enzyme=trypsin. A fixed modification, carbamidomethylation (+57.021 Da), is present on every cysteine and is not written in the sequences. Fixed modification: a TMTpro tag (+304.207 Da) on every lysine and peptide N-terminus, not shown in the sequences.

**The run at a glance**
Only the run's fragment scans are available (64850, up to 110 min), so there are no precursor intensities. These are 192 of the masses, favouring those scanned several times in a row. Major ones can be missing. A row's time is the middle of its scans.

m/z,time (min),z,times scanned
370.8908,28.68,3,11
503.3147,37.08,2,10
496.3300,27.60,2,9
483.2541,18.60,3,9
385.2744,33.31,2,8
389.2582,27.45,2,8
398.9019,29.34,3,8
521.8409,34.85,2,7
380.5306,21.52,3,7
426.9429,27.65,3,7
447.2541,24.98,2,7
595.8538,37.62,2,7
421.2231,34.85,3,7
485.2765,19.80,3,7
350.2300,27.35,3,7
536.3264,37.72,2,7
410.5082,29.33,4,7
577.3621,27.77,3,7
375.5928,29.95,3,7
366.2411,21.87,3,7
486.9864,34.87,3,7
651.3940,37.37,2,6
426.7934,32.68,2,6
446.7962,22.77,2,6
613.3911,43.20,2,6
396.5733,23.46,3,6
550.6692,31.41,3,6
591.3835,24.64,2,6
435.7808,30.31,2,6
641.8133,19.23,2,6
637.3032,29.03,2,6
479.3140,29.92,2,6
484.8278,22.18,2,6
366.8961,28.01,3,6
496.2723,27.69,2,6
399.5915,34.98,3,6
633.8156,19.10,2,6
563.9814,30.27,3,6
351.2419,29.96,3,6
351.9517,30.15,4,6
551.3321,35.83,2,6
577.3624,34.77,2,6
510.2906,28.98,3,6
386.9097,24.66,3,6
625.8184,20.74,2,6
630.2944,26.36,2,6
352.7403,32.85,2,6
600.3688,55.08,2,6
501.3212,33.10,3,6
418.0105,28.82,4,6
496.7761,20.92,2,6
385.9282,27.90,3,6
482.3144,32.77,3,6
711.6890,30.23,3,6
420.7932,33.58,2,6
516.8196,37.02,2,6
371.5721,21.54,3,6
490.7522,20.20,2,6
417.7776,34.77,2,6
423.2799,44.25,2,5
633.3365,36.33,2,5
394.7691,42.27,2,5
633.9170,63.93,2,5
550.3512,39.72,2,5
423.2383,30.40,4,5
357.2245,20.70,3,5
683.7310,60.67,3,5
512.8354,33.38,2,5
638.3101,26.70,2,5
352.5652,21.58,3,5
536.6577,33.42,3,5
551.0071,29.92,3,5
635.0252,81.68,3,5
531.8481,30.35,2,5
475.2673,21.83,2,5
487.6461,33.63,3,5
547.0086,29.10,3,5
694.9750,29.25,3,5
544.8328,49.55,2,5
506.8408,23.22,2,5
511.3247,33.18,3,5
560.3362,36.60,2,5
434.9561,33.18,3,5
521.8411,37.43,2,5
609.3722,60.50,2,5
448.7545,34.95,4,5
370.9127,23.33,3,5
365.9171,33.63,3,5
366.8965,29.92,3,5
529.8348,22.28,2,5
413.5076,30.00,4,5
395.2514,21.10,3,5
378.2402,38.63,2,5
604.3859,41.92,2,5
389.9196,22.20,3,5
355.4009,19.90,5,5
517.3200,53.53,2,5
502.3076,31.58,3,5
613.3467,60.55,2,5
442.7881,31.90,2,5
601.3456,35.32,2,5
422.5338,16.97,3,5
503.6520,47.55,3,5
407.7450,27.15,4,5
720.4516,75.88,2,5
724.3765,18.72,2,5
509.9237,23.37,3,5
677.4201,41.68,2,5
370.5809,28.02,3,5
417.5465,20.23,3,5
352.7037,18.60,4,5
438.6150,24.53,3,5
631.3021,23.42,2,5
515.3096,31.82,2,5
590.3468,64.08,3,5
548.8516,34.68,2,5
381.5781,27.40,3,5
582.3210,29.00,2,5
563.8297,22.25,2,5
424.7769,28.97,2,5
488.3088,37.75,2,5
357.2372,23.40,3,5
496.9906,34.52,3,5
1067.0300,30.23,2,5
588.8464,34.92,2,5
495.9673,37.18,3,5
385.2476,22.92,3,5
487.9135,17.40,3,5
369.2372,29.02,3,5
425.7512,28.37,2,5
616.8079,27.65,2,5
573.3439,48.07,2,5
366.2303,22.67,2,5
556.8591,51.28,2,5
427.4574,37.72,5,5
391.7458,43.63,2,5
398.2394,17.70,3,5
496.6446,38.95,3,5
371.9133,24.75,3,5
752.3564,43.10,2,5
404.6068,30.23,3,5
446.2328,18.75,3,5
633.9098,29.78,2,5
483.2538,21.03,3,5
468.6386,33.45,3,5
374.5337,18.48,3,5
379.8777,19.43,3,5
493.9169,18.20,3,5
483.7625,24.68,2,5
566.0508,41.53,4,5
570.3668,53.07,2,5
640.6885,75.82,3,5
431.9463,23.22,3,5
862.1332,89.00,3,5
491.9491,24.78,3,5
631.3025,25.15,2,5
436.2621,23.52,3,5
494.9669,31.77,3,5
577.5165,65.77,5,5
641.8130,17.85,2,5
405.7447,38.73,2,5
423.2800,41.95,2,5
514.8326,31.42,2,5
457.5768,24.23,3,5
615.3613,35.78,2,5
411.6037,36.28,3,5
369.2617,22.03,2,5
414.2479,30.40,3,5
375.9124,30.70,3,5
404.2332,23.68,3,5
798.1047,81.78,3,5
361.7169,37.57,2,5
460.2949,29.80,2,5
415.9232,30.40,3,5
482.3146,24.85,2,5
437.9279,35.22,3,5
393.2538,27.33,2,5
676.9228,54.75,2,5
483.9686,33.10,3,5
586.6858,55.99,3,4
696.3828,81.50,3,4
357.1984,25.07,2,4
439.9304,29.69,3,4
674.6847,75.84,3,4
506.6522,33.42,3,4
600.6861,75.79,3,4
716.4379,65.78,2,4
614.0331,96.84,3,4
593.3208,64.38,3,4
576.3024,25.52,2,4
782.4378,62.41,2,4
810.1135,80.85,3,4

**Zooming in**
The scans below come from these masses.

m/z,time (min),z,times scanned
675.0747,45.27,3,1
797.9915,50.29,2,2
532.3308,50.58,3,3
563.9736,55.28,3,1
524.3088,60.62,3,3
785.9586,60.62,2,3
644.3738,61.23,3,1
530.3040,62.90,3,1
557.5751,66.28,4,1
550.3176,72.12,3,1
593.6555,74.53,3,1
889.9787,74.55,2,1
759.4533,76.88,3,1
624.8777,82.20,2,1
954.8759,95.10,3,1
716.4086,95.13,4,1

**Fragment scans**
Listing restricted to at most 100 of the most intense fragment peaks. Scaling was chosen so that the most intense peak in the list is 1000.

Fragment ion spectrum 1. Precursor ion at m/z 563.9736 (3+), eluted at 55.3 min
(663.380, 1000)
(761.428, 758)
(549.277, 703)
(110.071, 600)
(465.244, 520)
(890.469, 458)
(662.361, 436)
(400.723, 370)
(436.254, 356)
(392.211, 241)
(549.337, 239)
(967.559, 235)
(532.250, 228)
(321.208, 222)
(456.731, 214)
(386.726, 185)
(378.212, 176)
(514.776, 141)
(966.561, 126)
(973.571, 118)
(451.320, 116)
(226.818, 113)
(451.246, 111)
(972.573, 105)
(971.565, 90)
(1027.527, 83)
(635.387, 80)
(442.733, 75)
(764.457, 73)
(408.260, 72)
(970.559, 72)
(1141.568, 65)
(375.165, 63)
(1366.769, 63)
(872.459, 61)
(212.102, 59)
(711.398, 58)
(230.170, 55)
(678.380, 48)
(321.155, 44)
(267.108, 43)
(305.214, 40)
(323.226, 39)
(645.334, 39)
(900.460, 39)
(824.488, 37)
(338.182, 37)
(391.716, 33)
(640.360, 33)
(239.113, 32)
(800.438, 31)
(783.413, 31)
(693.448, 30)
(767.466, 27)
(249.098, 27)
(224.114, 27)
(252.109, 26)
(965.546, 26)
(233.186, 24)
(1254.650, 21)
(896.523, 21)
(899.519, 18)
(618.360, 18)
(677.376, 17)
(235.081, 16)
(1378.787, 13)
Putative IDs:
1. MINHEVLPNYR (0.99)
Labelled peaks:
110.07 → imm H
212.10 → int. PN
224.11 → int. NH-CO
239.11 → int. HE-CO
249.10 → int. HE-H2O
252.11 → int. NH
267.11 → int. HE
305.21 → tag ion
321.16 → y2-NH3
338.18 → y2
375.17 → int. PNY
391.72 → b4-H2O²⁺
392.21 → b4-NH3²⁺
400.72 → b4²⁺
408.26 → a1
436.25 → b1
456.73 → b5-NH3²⁺
465.24 → b5²⁺
514.78 → b6²⁺
532.25 → y4-NH3
549.28 → y4
549.34 → b2
635.39 → a3
645.33 → y5-NH3
662.36 → y5
663.38 → b3
761.43 → y6
783.41 → b4-NH3
800.44 → b4
872.46 → y7-H2O
890.47 → y7
1027.53 → y8
1141.57 → y9
1254.65 → y10

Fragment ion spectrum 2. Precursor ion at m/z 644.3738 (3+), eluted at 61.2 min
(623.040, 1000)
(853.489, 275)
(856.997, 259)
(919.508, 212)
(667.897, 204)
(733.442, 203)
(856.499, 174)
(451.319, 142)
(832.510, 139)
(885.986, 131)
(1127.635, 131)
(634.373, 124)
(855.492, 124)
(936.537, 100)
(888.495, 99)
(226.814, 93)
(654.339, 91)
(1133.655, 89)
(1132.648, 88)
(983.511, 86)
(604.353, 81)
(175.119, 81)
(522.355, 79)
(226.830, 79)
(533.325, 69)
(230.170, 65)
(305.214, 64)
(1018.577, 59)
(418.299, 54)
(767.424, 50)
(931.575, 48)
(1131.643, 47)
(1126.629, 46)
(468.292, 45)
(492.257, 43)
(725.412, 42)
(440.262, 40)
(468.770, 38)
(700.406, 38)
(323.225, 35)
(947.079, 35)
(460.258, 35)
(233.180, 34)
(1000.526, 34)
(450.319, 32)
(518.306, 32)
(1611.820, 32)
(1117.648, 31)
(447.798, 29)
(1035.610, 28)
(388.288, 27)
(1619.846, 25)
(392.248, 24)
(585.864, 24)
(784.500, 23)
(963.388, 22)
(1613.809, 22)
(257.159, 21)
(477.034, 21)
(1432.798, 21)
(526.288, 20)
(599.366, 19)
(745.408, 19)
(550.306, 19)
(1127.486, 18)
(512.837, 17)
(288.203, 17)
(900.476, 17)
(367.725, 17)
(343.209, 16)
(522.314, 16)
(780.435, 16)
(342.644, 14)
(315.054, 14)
Putative IDs:
1. LDTVVVPTNRPM(ox)IR (0.99)
Labelled peaks:
175.12 → y1
288.20 → y2
305.21 → tag ion
418.30 → b1
468.29 → y4-CH4SO
492.26 → y8-NH3²⁺
518.31 → y9-CH4SO²⁺
533.33 → b2
550.31 → y9²⁺
623.04 → precursor-CH4SO³⁺
634.37 → b3
700.41 → b10²⁺
733.44 → b4
832.51 → b5
931.58 → b6
936.54 → y8-CH4SO
983.51 → y8-NH3
1000.53 → y8
1035.61 → y9-CH4SO

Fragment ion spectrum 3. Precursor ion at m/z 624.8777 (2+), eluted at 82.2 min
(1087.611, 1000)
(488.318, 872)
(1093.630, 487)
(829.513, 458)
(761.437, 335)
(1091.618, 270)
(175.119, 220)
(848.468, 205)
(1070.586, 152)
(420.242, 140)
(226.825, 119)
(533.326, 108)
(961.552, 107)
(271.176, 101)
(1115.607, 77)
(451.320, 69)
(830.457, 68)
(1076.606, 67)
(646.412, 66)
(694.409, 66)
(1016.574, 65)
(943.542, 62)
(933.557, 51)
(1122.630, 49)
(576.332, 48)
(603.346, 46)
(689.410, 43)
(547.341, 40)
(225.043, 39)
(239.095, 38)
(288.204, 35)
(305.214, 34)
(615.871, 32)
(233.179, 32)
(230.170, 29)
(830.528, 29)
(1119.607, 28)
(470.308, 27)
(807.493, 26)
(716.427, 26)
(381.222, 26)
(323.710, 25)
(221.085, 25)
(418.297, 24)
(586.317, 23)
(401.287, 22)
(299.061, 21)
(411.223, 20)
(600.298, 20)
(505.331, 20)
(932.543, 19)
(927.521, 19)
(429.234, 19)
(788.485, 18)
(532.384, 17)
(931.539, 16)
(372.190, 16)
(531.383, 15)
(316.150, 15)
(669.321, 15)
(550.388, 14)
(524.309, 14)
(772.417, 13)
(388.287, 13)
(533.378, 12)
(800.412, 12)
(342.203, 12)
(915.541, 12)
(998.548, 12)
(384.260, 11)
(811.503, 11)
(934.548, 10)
Putative IDs:
1. DLIDSIIR (0.99)
Labelled peaks:
175.12 → y1
271.18 → y2-NH3
288.20 → y2
305.21 → tag ion
316.15 → int. IDS
342.20 → int. LID
384.26 → y3-NH3
401.29 → y3
420.24 → b1
429.23 → int. LIDS
470.31 → y4-H2O
488.32 → y4
505.33 → a2
533.33 → b2
586.32 → y5-NH3
603.35 → y5
615.87 → precursor-H2O²⁺
646.41 → b3
716.43 → y6
761.44 → b4
811.50 → y7-H2O
829.51 → y7
830.46 → b5-H2O
848.47 → b5
933.56 → a6
943.54 → b6-H2O
961.55 → b6

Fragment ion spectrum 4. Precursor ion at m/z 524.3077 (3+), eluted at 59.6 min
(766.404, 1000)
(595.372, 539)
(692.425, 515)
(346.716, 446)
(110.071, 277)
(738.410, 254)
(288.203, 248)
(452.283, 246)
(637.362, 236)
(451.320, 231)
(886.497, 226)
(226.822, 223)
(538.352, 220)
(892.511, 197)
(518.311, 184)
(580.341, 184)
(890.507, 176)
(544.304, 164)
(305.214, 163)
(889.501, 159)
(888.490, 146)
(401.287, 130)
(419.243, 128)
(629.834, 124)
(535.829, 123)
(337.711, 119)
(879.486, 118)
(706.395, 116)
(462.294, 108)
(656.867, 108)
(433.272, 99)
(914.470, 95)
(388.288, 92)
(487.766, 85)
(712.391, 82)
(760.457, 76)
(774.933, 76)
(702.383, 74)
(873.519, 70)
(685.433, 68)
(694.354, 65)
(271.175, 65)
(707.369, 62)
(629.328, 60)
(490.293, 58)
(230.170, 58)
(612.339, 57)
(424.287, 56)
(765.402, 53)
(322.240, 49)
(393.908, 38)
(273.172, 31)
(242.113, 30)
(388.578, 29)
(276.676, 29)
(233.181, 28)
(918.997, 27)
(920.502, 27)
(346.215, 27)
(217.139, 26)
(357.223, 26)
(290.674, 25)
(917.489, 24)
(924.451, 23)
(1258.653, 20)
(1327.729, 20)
Putative IDs:
1. FQGEIPGSK (0.99)
Labelled peaks:
242.11 → int. PGS
305.21 → tag ion
337.71 → y4-H2O²⁺
346.72 → y4²⁺
424.29 → a1
451.32 → y1
452.28 → b1
538.35 → y2
580.34 → b2
595.37 → y3
637.36 → b3
692.43 → y4
738.41 → a4
766.40 → b4
879.49 → b5

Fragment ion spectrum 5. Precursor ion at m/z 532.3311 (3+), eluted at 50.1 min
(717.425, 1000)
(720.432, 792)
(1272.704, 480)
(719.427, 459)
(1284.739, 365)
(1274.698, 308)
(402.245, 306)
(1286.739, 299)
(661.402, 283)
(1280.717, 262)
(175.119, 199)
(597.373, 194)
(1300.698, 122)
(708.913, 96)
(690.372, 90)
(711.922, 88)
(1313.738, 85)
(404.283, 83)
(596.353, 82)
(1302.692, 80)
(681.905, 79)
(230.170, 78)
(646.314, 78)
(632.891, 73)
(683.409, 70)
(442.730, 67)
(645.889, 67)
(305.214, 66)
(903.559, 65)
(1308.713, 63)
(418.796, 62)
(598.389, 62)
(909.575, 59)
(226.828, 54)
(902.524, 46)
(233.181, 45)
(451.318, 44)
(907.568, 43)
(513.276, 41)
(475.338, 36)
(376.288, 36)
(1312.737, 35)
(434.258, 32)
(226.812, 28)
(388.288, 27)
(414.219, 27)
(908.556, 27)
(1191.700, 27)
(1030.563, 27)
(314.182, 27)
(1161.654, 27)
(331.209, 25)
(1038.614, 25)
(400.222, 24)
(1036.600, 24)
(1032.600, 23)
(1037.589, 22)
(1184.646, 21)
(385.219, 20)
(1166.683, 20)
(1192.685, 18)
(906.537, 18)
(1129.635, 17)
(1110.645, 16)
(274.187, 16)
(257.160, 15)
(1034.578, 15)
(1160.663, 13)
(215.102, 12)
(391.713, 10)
Putative IDs:
1. VKLDEAGVR (0.99)
Labelled peaks:
175.12 → y1
257.16 → y2-NH3
274.19 → y2
305.21 → tag ion
314.18 → y3-NH3
331.21 → y3
376.29 → a1
385.22 → y4-NH3
402.25 → y4
404.28 → b1
418.80 → b2²⁺
475.34 → b3²⁺
513.28 → y5-H2O
596.35 → y8²⁺
597.37 → b5²⁺
632.89 → b6²⁺
646.31 → y6
661.40 → b7²⁺
1191.70 → y8

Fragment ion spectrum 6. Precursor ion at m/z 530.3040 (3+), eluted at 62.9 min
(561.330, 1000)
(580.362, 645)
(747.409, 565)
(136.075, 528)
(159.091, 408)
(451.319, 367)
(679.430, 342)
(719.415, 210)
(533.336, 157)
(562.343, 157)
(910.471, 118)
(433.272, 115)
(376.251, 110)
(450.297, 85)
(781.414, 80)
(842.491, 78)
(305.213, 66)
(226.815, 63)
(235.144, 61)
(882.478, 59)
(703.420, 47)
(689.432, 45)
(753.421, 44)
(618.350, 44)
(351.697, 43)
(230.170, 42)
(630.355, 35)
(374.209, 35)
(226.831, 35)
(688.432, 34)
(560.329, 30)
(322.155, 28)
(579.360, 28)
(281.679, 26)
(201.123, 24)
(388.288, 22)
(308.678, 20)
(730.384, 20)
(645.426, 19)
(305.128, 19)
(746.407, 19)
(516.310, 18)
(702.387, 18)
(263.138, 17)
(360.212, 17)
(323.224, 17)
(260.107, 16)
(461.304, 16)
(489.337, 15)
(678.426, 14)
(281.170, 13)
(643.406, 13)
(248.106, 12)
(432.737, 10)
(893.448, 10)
Putative IDs:
1. AGQWYVEK (0.99)
Labelled peaks:
136.08 → imm Y
159.09 → imm W
235.14 → int. YV-CO
263.14 → int. YV
281.68 → y2-H2O²⁺
305.21 → tag ion
376.25 → b1
433.27 → b2
451.32 → y1
533.34 → a3
561.33 → b3
580.36 → y2
679.43 → y3
719.42 → a4
730.38 → b4-NH3
747.41 → b4
842.49 → y4
882.48 → a5
893.45 → b5-NH3
910.47 → b5

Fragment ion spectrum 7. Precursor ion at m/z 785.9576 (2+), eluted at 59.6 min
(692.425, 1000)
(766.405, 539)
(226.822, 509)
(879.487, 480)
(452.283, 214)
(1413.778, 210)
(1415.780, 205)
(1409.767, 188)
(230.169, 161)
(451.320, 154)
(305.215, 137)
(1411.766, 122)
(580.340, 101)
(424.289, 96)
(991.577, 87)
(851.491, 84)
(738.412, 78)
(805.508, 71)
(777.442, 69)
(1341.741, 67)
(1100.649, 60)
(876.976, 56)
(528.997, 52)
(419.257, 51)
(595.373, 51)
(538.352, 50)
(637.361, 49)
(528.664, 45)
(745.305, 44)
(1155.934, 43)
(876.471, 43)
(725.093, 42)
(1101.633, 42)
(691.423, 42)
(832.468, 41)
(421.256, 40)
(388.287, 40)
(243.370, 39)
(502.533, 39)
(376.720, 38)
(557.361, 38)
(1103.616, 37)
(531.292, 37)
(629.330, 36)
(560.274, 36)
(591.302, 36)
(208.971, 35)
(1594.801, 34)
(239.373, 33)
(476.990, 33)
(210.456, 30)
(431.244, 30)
The same neutral mass as scan 4, in a different charge state and at about the same time. The peaks in common include that scan's b2, b3, b4, b5, y1, y2, y3 and y4.
Putative IDs:
1. FQGEIPGSK (0.99)
Labelled peaks:
305.22 → tag ion
424.29 → a1
451.32 → y1
452.28 → b1
538.35 → y2
580.34 → b2
595.37 → y3
637.36 → b3
692.43 → y4
738.41 → a4
766.41 → b4
777.44 → precursor-NH3²⁺
805.51 → y5
851.49 → a5
879.49 → b5
991.58 → y7

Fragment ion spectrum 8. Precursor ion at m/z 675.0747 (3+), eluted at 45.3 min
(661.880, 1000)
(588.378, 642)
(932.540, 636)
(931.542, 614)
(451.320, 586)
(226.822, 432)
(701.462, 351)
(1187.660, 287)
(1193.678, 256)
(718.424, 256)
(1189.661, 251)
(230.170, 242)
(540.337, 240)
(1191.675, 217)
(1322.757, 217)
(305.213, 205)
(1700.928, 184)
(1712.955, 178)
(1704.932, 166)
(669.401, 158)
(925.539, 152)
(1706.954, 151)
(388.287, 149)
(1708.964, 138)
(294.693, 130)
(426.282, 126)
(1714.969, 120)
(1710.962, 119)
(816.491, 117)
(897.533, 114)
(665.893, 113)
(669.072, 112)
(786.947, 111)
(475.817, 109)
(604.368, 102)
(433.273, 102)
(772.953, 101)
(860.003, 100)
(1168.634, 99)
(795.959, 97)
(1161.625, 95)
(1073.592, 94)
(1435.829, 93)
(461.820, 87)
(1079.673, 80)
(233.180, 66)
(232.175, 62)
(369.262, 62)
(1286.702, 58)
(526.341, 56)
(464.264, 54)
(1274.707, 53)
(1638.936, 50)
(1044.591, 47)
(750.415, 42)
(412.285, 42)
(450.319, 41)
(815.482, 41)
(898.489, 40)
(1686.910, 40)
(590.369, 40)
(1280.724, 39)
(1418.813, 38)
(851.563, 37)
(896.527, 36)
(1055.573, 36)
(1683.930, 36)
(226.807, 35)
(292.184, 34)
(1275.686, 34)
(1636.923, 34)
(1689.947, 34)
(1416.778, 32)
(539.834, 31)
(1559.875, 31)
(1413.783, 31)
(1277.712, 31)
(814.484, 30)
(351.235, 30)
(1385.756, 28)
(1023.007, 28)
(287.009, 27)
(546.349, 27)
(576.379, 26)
Putative IDs:
1. KNVEQDIHK (0.99)
Labelled peaks:
294.69 → y2²⁺
305.21 → tag ion
351.24 → y3²⁺
369.26 → b1²⁺
426.28 → b2²⁺
451.32 → y1
464.26 → y5-NH3²⁺
475.82 → b3²⁺
540.34 → b4²⁺
588.38 → y2
604.37 → b5²⁺
661.88 → b6²⁺
669.07 → precursor-H2O³⁺
669.40 → precursor-NH3³⁺
701.46 → y3
718.42 → b7²⁺
786.95 → b8²⁺
816.49 → y4
851.56 → b2
1055.57 → y6-H2O
1073.59 → y6
1079.67 → b4
1286.70 → y8
1322.76 → b6
1418.81 → b7-NH3
1435.83 → b7

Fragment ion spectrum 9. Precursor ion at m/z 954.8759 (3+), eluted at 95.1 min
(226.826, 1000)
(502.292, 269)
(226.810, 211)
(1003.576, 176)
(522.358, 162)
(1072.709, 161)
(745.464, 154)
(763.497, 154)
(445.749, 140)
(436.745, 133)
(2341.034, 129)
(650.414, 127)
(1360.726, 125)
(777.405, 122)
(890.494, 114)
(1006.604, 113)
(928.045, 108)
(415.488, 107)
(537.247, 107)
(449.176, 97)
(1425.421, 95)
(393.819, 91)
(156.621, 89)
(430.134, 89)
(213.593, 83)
Putative IDs:
1. ANEGTLLLDEIGEMPLVLQAK (0.90)
Labelled peaks:
522.36 → y2
650.41 → y3
763.50 → y4
777.41 → b5
890.49 → b6
1003.58 → b7
1072.71 → y7
1360.73 → b10

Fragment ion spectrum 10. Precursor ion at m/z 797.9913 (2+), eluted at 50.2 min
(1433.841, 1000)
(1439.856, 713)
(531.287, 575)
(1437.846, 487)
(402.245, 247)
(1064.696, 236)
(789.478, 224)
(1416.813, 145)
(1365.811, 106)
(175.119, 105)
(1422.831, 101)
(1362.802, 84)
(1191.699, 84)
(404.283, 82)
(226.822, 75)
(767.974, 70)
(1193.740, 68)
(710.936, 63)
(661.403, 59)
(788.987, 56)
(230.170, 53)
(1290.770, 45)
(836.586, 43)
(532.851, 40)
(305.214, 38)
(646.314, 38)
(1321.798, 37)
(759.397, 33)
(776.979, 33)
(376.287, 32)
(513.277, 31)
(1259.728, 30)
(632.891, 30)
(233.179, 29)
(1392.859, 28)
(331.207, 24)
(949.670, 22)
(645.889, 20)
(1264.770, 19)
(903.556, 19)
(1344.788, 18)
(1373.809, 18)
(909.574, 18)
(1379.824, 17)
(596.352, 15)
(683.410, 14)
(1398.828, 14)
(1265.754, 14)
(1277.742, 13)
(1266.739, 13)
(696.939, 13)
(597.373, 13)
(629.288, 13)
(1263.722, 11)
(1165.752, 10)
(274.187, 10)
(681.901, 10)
The same neutral mass as scan 5, at another charge and at about the same time. Recurring here: scan 5's b7²⁺, y1, y2, y3, y4, y6, y8 and y8²⁺.
Putative IDs:
1. VKLDEAGVR (0.99)
Labelled peaks:
175.12 → y1
274.19 → y2
305.21 → tag ion
331.21 → y3
376.29 → a1
402.25 → y4
404.28 → b1
513.28 → y5-H2O
531.29 → y5
532.85 → b4²⁺
596.35 → y8²⁺
597.37 → b5²⁺
629.29 → y6-NH3
632.89 → b6²⁺
646.31 → y6
661.40 → b7²⁺
710.94 → b8²⁺
759.40 → y7
788.99 → precursor-H2O²⁺
789.48 → precursor-NH3²⁺
836.59 → b2
949.67 → b3
1064.70 → b4
1191.70 → y8
1193.74 → b5
1264.77 → b6
1321.80 → b7

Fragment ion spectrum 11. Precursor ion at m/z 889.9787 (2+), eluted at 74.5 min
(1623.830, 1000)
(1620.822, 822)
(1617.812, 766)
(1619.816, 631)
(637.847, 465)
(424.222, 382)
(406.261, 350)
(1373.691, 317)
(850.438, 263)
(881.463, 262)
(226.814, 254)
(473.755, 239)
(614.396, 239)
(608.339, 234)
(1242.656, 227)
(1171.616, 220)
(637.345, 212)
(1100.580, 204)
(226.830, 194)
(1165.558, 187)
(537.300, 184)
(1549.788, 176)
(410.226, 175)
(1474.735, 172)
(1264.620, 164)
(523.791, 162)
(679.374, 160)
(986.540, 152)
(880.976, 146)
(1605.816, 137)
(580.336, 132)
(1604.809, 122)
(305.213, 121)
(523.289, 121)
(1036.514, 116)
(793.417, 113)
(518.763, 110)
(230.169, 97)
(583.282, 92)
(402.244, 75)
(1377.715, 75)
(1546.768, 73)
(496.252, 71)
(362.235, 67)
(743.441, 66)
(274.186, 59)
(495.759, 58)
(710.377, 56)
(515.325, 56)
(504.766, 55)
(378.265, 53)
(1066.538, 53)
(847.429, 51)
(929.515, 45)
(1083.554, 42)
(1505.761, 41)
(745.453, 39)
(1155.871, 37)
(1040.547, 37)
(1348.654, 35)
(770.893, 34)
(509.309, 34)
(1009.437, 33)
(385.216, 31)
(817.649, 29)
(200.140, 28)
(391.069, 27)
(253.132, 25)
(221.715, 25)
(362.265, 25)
Putative IDs:
1. TMAANGWEVIQVR (0.99)
Labelled peaks:
274.19 → y2
305.21 → tag ion
378.27 → a1
385.22 → y3-NH3
402.24 → y3
406.26 → b1
509.31 → a2
515.33 → y4
537.30 → b2
580.34 → a3
608.34 → b3
614.40 → y5
679.37 → b4
743.44 → y6
793.42 → b5
850.44 → b6
880.98 → precursor-H2O²⁺
881.46 → precursor-NH3²⁺
929.52 → y7
986.54 → y8
1036.51 → b7
1083.55 → y9-NH3
1100.58 → y9
1165.56 → b8
1171.62 → y10
1242.66 → y11
1264.62 → b9
1373.69 → y12
1377.72 → b10
1505.76 → b11

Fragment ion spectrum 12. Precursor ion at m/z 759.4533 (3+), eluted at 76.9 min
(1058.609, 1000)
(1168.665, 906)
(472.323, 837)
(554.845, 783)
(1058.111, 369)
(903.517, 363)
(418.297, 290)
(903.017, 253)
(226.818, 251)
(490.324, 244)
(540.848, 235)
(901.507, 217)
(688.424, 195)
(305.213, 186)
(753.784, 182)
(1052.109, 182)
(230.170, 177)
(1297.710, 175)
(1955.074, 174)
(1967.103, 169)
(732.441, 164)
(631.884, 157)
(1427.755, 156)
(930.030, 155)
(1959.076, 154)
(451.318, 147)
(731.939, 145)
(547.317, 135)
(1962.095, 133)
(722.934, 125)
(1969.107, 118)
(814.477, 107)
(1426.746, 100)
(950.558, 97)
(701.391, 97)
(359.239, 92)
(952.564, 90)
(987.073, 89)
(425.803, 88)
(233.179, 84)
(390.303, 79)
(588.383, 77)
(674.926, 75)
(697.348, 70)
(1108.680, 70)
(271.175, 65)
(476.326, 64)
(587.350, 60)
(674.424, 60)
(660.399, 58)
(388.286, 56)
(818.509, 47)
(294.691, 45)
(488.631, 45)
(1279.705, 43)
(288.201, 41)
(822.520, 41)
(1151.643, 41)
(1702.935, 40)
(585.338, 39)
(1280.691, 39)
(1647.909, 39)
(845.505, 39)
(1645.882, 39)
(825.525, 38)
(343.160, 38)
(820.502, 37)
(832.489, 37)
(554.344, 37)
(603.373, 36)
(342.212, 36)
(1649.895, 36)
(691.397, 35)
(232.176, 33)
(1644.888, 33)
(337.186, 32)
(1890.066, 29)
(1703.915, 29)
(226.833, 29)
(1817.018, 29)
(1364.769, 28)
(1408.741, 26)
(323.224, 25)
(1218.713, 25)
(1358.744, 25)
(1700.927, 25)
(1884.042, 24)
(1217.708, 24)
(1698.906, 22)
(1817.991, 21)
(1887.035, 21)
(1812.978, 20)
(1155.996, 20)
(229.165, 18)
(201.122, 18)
Putative IDs:
1. LKEEPGLSINDLALR (0.99)
Labelled peaks:
201.12 → int. LS
271.18 → y2-NH3
288.20 → y2
305.21 → tag ion
342.21 → y3-NH3
343.16 → int. IND
359.24 → y3
390.30 → a1
418.30 → b1
425.80 → b2²⁺
472.32 → y4
490.32 → b3²⁺
554.85 → b4²⁺
587.35 → y5
603.37 → b5²⁺
631.88 → b6²⁺
688.42 → b7²⁺
691.40 → int. KEE
701.39 → y6
722.93 → b8-H2O²⁺
731.94 → b8²⁺
732.44 → b8²⁺ 13C
814.48 → y7
845.51 → b10²⁺
901.51 → y8
903.02 → b11²⁺
903.52 → b11²⁺ 13C
930.03 → y14²⁺
950.56 → b12-H2O²⁺
1108.68 → b4
1151.64 → y11-NH3
1168.67 → y11
1279.71 → y12-H2O
1280.69 → y12-NH3
1297.71 → y12
1408.74 → y13-H2O
1426.75 → y13
1427.76 → y13 13C

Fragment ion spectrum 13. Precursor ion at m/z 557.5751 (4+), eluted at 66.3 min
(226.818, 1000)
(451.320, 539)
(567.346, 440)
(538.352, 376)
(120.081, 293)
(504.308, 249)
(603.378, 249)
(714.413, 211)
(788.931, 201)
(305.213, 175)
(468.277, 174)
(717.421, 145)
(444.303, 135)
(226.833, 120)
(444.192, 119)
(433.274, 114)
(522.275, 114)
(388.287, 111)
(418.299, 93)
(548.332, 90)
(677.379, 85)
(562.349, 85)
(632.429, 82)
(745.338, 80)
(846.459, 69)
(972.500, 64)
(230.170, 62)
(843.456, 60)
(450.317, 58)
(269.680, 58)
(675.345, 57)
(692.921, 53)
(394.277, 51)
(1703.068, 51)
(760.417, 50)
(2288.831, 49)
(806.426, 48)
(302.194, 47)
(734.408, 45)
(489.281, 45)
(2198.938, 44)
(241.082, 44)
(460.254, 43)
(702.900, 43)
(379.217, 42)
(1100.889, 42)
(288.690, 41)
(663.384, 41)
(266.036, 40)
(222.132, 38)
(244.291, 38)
Putative IDs:
1. YVFEEKDGLSK (0.99)
Labelled peaks:
120.08 → imm F
269.68 → y2²⁺
305.21 → tag ion
451.32 → y1
468.28 → b1
538.35 → y2
567.35 → b2
677.38 → int. EKD
692.92 → y7²⁺
702.90 → b6²⁺
714.41 → b3
760.42 → b7²⁺
788.93 → b8²⁺
806.43 → int. EEKD
843.46 → b4
972.50 → b5

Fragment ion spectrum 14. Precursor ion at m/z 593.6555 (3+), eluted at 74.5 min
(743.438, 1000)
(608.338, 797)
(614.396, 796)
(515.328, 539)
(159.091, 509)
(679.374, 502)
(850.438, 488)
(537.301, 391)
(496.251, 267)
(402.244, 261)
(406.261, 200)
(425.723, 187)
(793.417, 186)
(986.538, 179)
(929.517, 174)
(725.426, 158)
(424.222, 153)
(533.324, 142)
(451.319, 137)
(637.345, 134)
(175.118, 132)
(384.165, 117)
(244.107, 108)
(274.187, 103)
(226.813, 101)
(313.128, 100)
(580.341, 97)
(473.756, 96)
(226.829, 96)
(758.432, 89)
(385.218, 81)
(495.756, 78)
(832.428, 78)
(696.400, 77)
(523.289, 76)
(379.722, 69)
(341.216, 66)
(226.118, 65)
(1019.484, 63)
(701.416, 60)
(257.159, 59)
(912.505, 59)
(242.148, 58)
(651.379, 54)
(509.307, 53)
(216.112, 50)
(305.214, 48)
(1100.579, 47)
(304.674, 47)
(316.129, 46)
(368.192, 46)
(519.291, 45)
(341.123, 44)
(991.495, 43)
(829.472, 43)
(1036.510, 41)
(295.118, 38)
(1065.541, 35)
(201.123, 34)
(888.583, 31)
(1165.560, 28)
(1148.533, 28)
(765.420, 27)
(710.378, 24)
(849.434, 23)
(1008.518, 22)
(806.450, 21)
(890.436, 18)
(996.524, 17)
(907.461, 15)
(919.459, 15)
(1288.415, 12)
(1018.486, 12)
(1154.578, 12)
The same neutral mass as scan 11, at another charge and at about the same time. Shared peaks include scan 11's y2, y3, y4, y5, y6, y7, y8 and y9.
Putative IDs:
1. TMAANGWEVIQVR (0.99)
Labelled peaks:
159.09 → imm W
175.12 → y1
216.11 → int. GW-CO
242.15 → int. IQ
244.11 → int. GW
257.16 → y2-NH3
274.19 → y2
305.21 → tag ion
316.13 → int. WE
341.22 → int. VIQ
385.22 → y3-NH3
402.24 → y3
406.26 → b1
509.31 → a2
515.33 → y4
519.29 → b2-H2O
537.30 → b2
580.34 → a3
608.34 → b3
614.40 → y5
651.38 → a4
679.37 → b4
725.43 → y6-H2O
743.44 → y6
765.42 → a5
793.42 → b5
832.43 → b6-H2O
850.44 → b6
929.52 → y7
986.54 → y8
1008.52 → a7
1019.48 → b7-NH3
1036.51 → b7
1100.58 → y9
1148.53 → b8-NH3
1165.56 → b8

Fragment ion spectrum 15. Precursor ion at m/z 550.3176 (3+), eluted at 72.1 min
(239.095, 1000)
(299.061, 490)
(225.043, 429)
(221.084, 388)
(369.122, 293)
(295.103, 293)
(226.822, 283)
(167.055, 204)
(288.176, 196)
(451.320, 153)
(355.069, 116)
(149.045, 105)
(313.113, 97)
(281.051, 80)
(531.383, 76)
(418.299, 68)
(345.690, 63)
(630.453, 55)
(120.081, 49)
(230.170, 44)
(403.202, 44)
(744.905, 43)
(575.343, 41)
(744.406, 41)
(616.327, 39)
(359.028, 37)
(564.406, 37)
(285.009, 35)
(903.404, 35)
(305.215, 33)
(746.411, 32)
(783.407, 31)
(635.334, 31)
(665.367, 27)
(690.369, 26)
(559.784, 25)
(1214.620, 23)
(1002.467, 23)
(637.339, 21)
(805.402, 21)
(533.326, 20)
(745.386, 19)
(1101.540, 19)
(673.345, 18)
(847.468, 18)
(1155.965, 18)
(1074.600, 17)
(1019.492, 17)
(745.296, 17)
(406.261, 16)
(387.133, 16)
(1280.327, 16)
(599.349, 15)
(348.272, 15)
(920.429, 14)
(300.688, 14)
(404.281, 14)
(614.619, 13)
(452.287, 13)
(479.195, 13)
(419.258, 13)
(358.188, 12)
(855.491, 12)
Putative IDs:
1. ILVVDDDMRLR (0.90)
Labelled peaks:
288.18 → y4²⁺
305.22 → tag ion
345.69 → y5²⁺
403.20 → y6²⁺
418.30 → b1
531.38 → b2
559.78 → y9²⁺
575.34 → y4
616.33 → y10²⁺
630.45 → b3
673.35 → y5-NH3
690.37 → y5
805.40 → y6
903.40 → y7-NH3
920.43 → y7
1002.47 → y8-NH3
1019.49 → y8
1074.60 → b7
1101.54 → y9-NH3
1214.62 → y10-NH3

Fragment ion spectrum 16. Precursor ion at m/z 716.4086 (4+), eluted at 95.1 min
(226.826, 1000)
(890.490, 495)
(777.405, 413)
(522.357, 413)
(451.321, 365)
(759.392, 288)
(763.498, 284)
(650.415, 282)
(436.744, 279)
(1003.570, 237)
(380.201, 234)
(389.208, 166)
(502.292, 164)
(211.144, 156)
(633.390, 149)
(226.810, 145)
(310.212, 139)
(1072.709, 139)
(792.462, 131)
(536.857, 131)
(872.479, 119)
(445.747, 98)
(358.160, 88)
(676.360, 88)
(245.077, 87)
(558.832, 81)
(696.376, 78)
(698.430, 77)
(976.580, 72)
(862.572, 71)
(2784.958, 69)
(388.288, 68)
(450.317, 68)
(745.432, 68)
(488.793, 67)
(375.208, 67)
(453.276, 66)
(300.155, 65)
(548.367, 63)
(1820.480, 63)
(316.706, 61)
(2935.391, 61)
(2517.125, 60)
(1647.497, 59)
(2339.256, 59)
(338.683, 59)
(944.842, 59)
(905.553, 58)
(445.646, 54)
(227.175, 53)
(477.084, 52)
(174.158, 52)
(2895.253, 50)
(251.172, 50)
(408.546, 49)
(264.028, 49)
The same neutral mass as scan 9, in a different charge state and at about the same time. Recurring here: scan 9's b5, b6, b7, y2, y3, y4 and y7.
Putative IDs:
1. ANEGTLLLDEIGEMPLVLQAK (0.99)
Labelled peaks:
211.14 → int. PL
227.18 → int. LL
245.08 → int. DE
300.16 → int. EIG
310.21 → int. PLV
358.16 → int. LDE
451.32 → y1
522.36 → y2
536.86 → y7²⁺
633.39 → y3-NH3
650.42 → y3
676.36 → b4
759.39 → b5-H2O
763.50 → y4
777.41 → b5
862.57 → y5
872.48 → b6-H2O
890.49 → b6
1003.57 → b7
1072.71 → y7

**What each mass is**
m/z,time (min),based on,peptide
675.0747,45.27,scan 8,KNVEQDIHK
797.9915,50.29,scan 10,VKLDEAGVR
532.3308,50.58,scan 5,VKLDEAGVR
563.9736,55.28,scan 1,MINHEVLPNYR
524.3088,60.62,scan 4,FQGEIPGSK
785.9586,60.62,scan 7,FQGEIPGSK
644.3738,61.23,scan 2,LDTVVVPTNRPM(ox)IR
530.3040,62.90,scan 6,AGQWYVEK
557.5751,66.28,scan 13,YVFEEKDGLSK
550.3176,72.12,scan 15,ILVVDDDMRLR
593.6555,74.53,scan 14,TMAANGWEVIQVR
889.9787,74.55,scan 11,TMAANGWEVIQVR
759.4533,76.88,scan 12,LKEEPGLSINDLALR
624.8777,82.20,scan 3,DLIDSIIR
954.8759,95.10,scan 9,ANEGTLLLDEIGEMPLVLQAK
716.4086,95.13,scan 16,ANEGTLLLDEIGEMPLVLQAK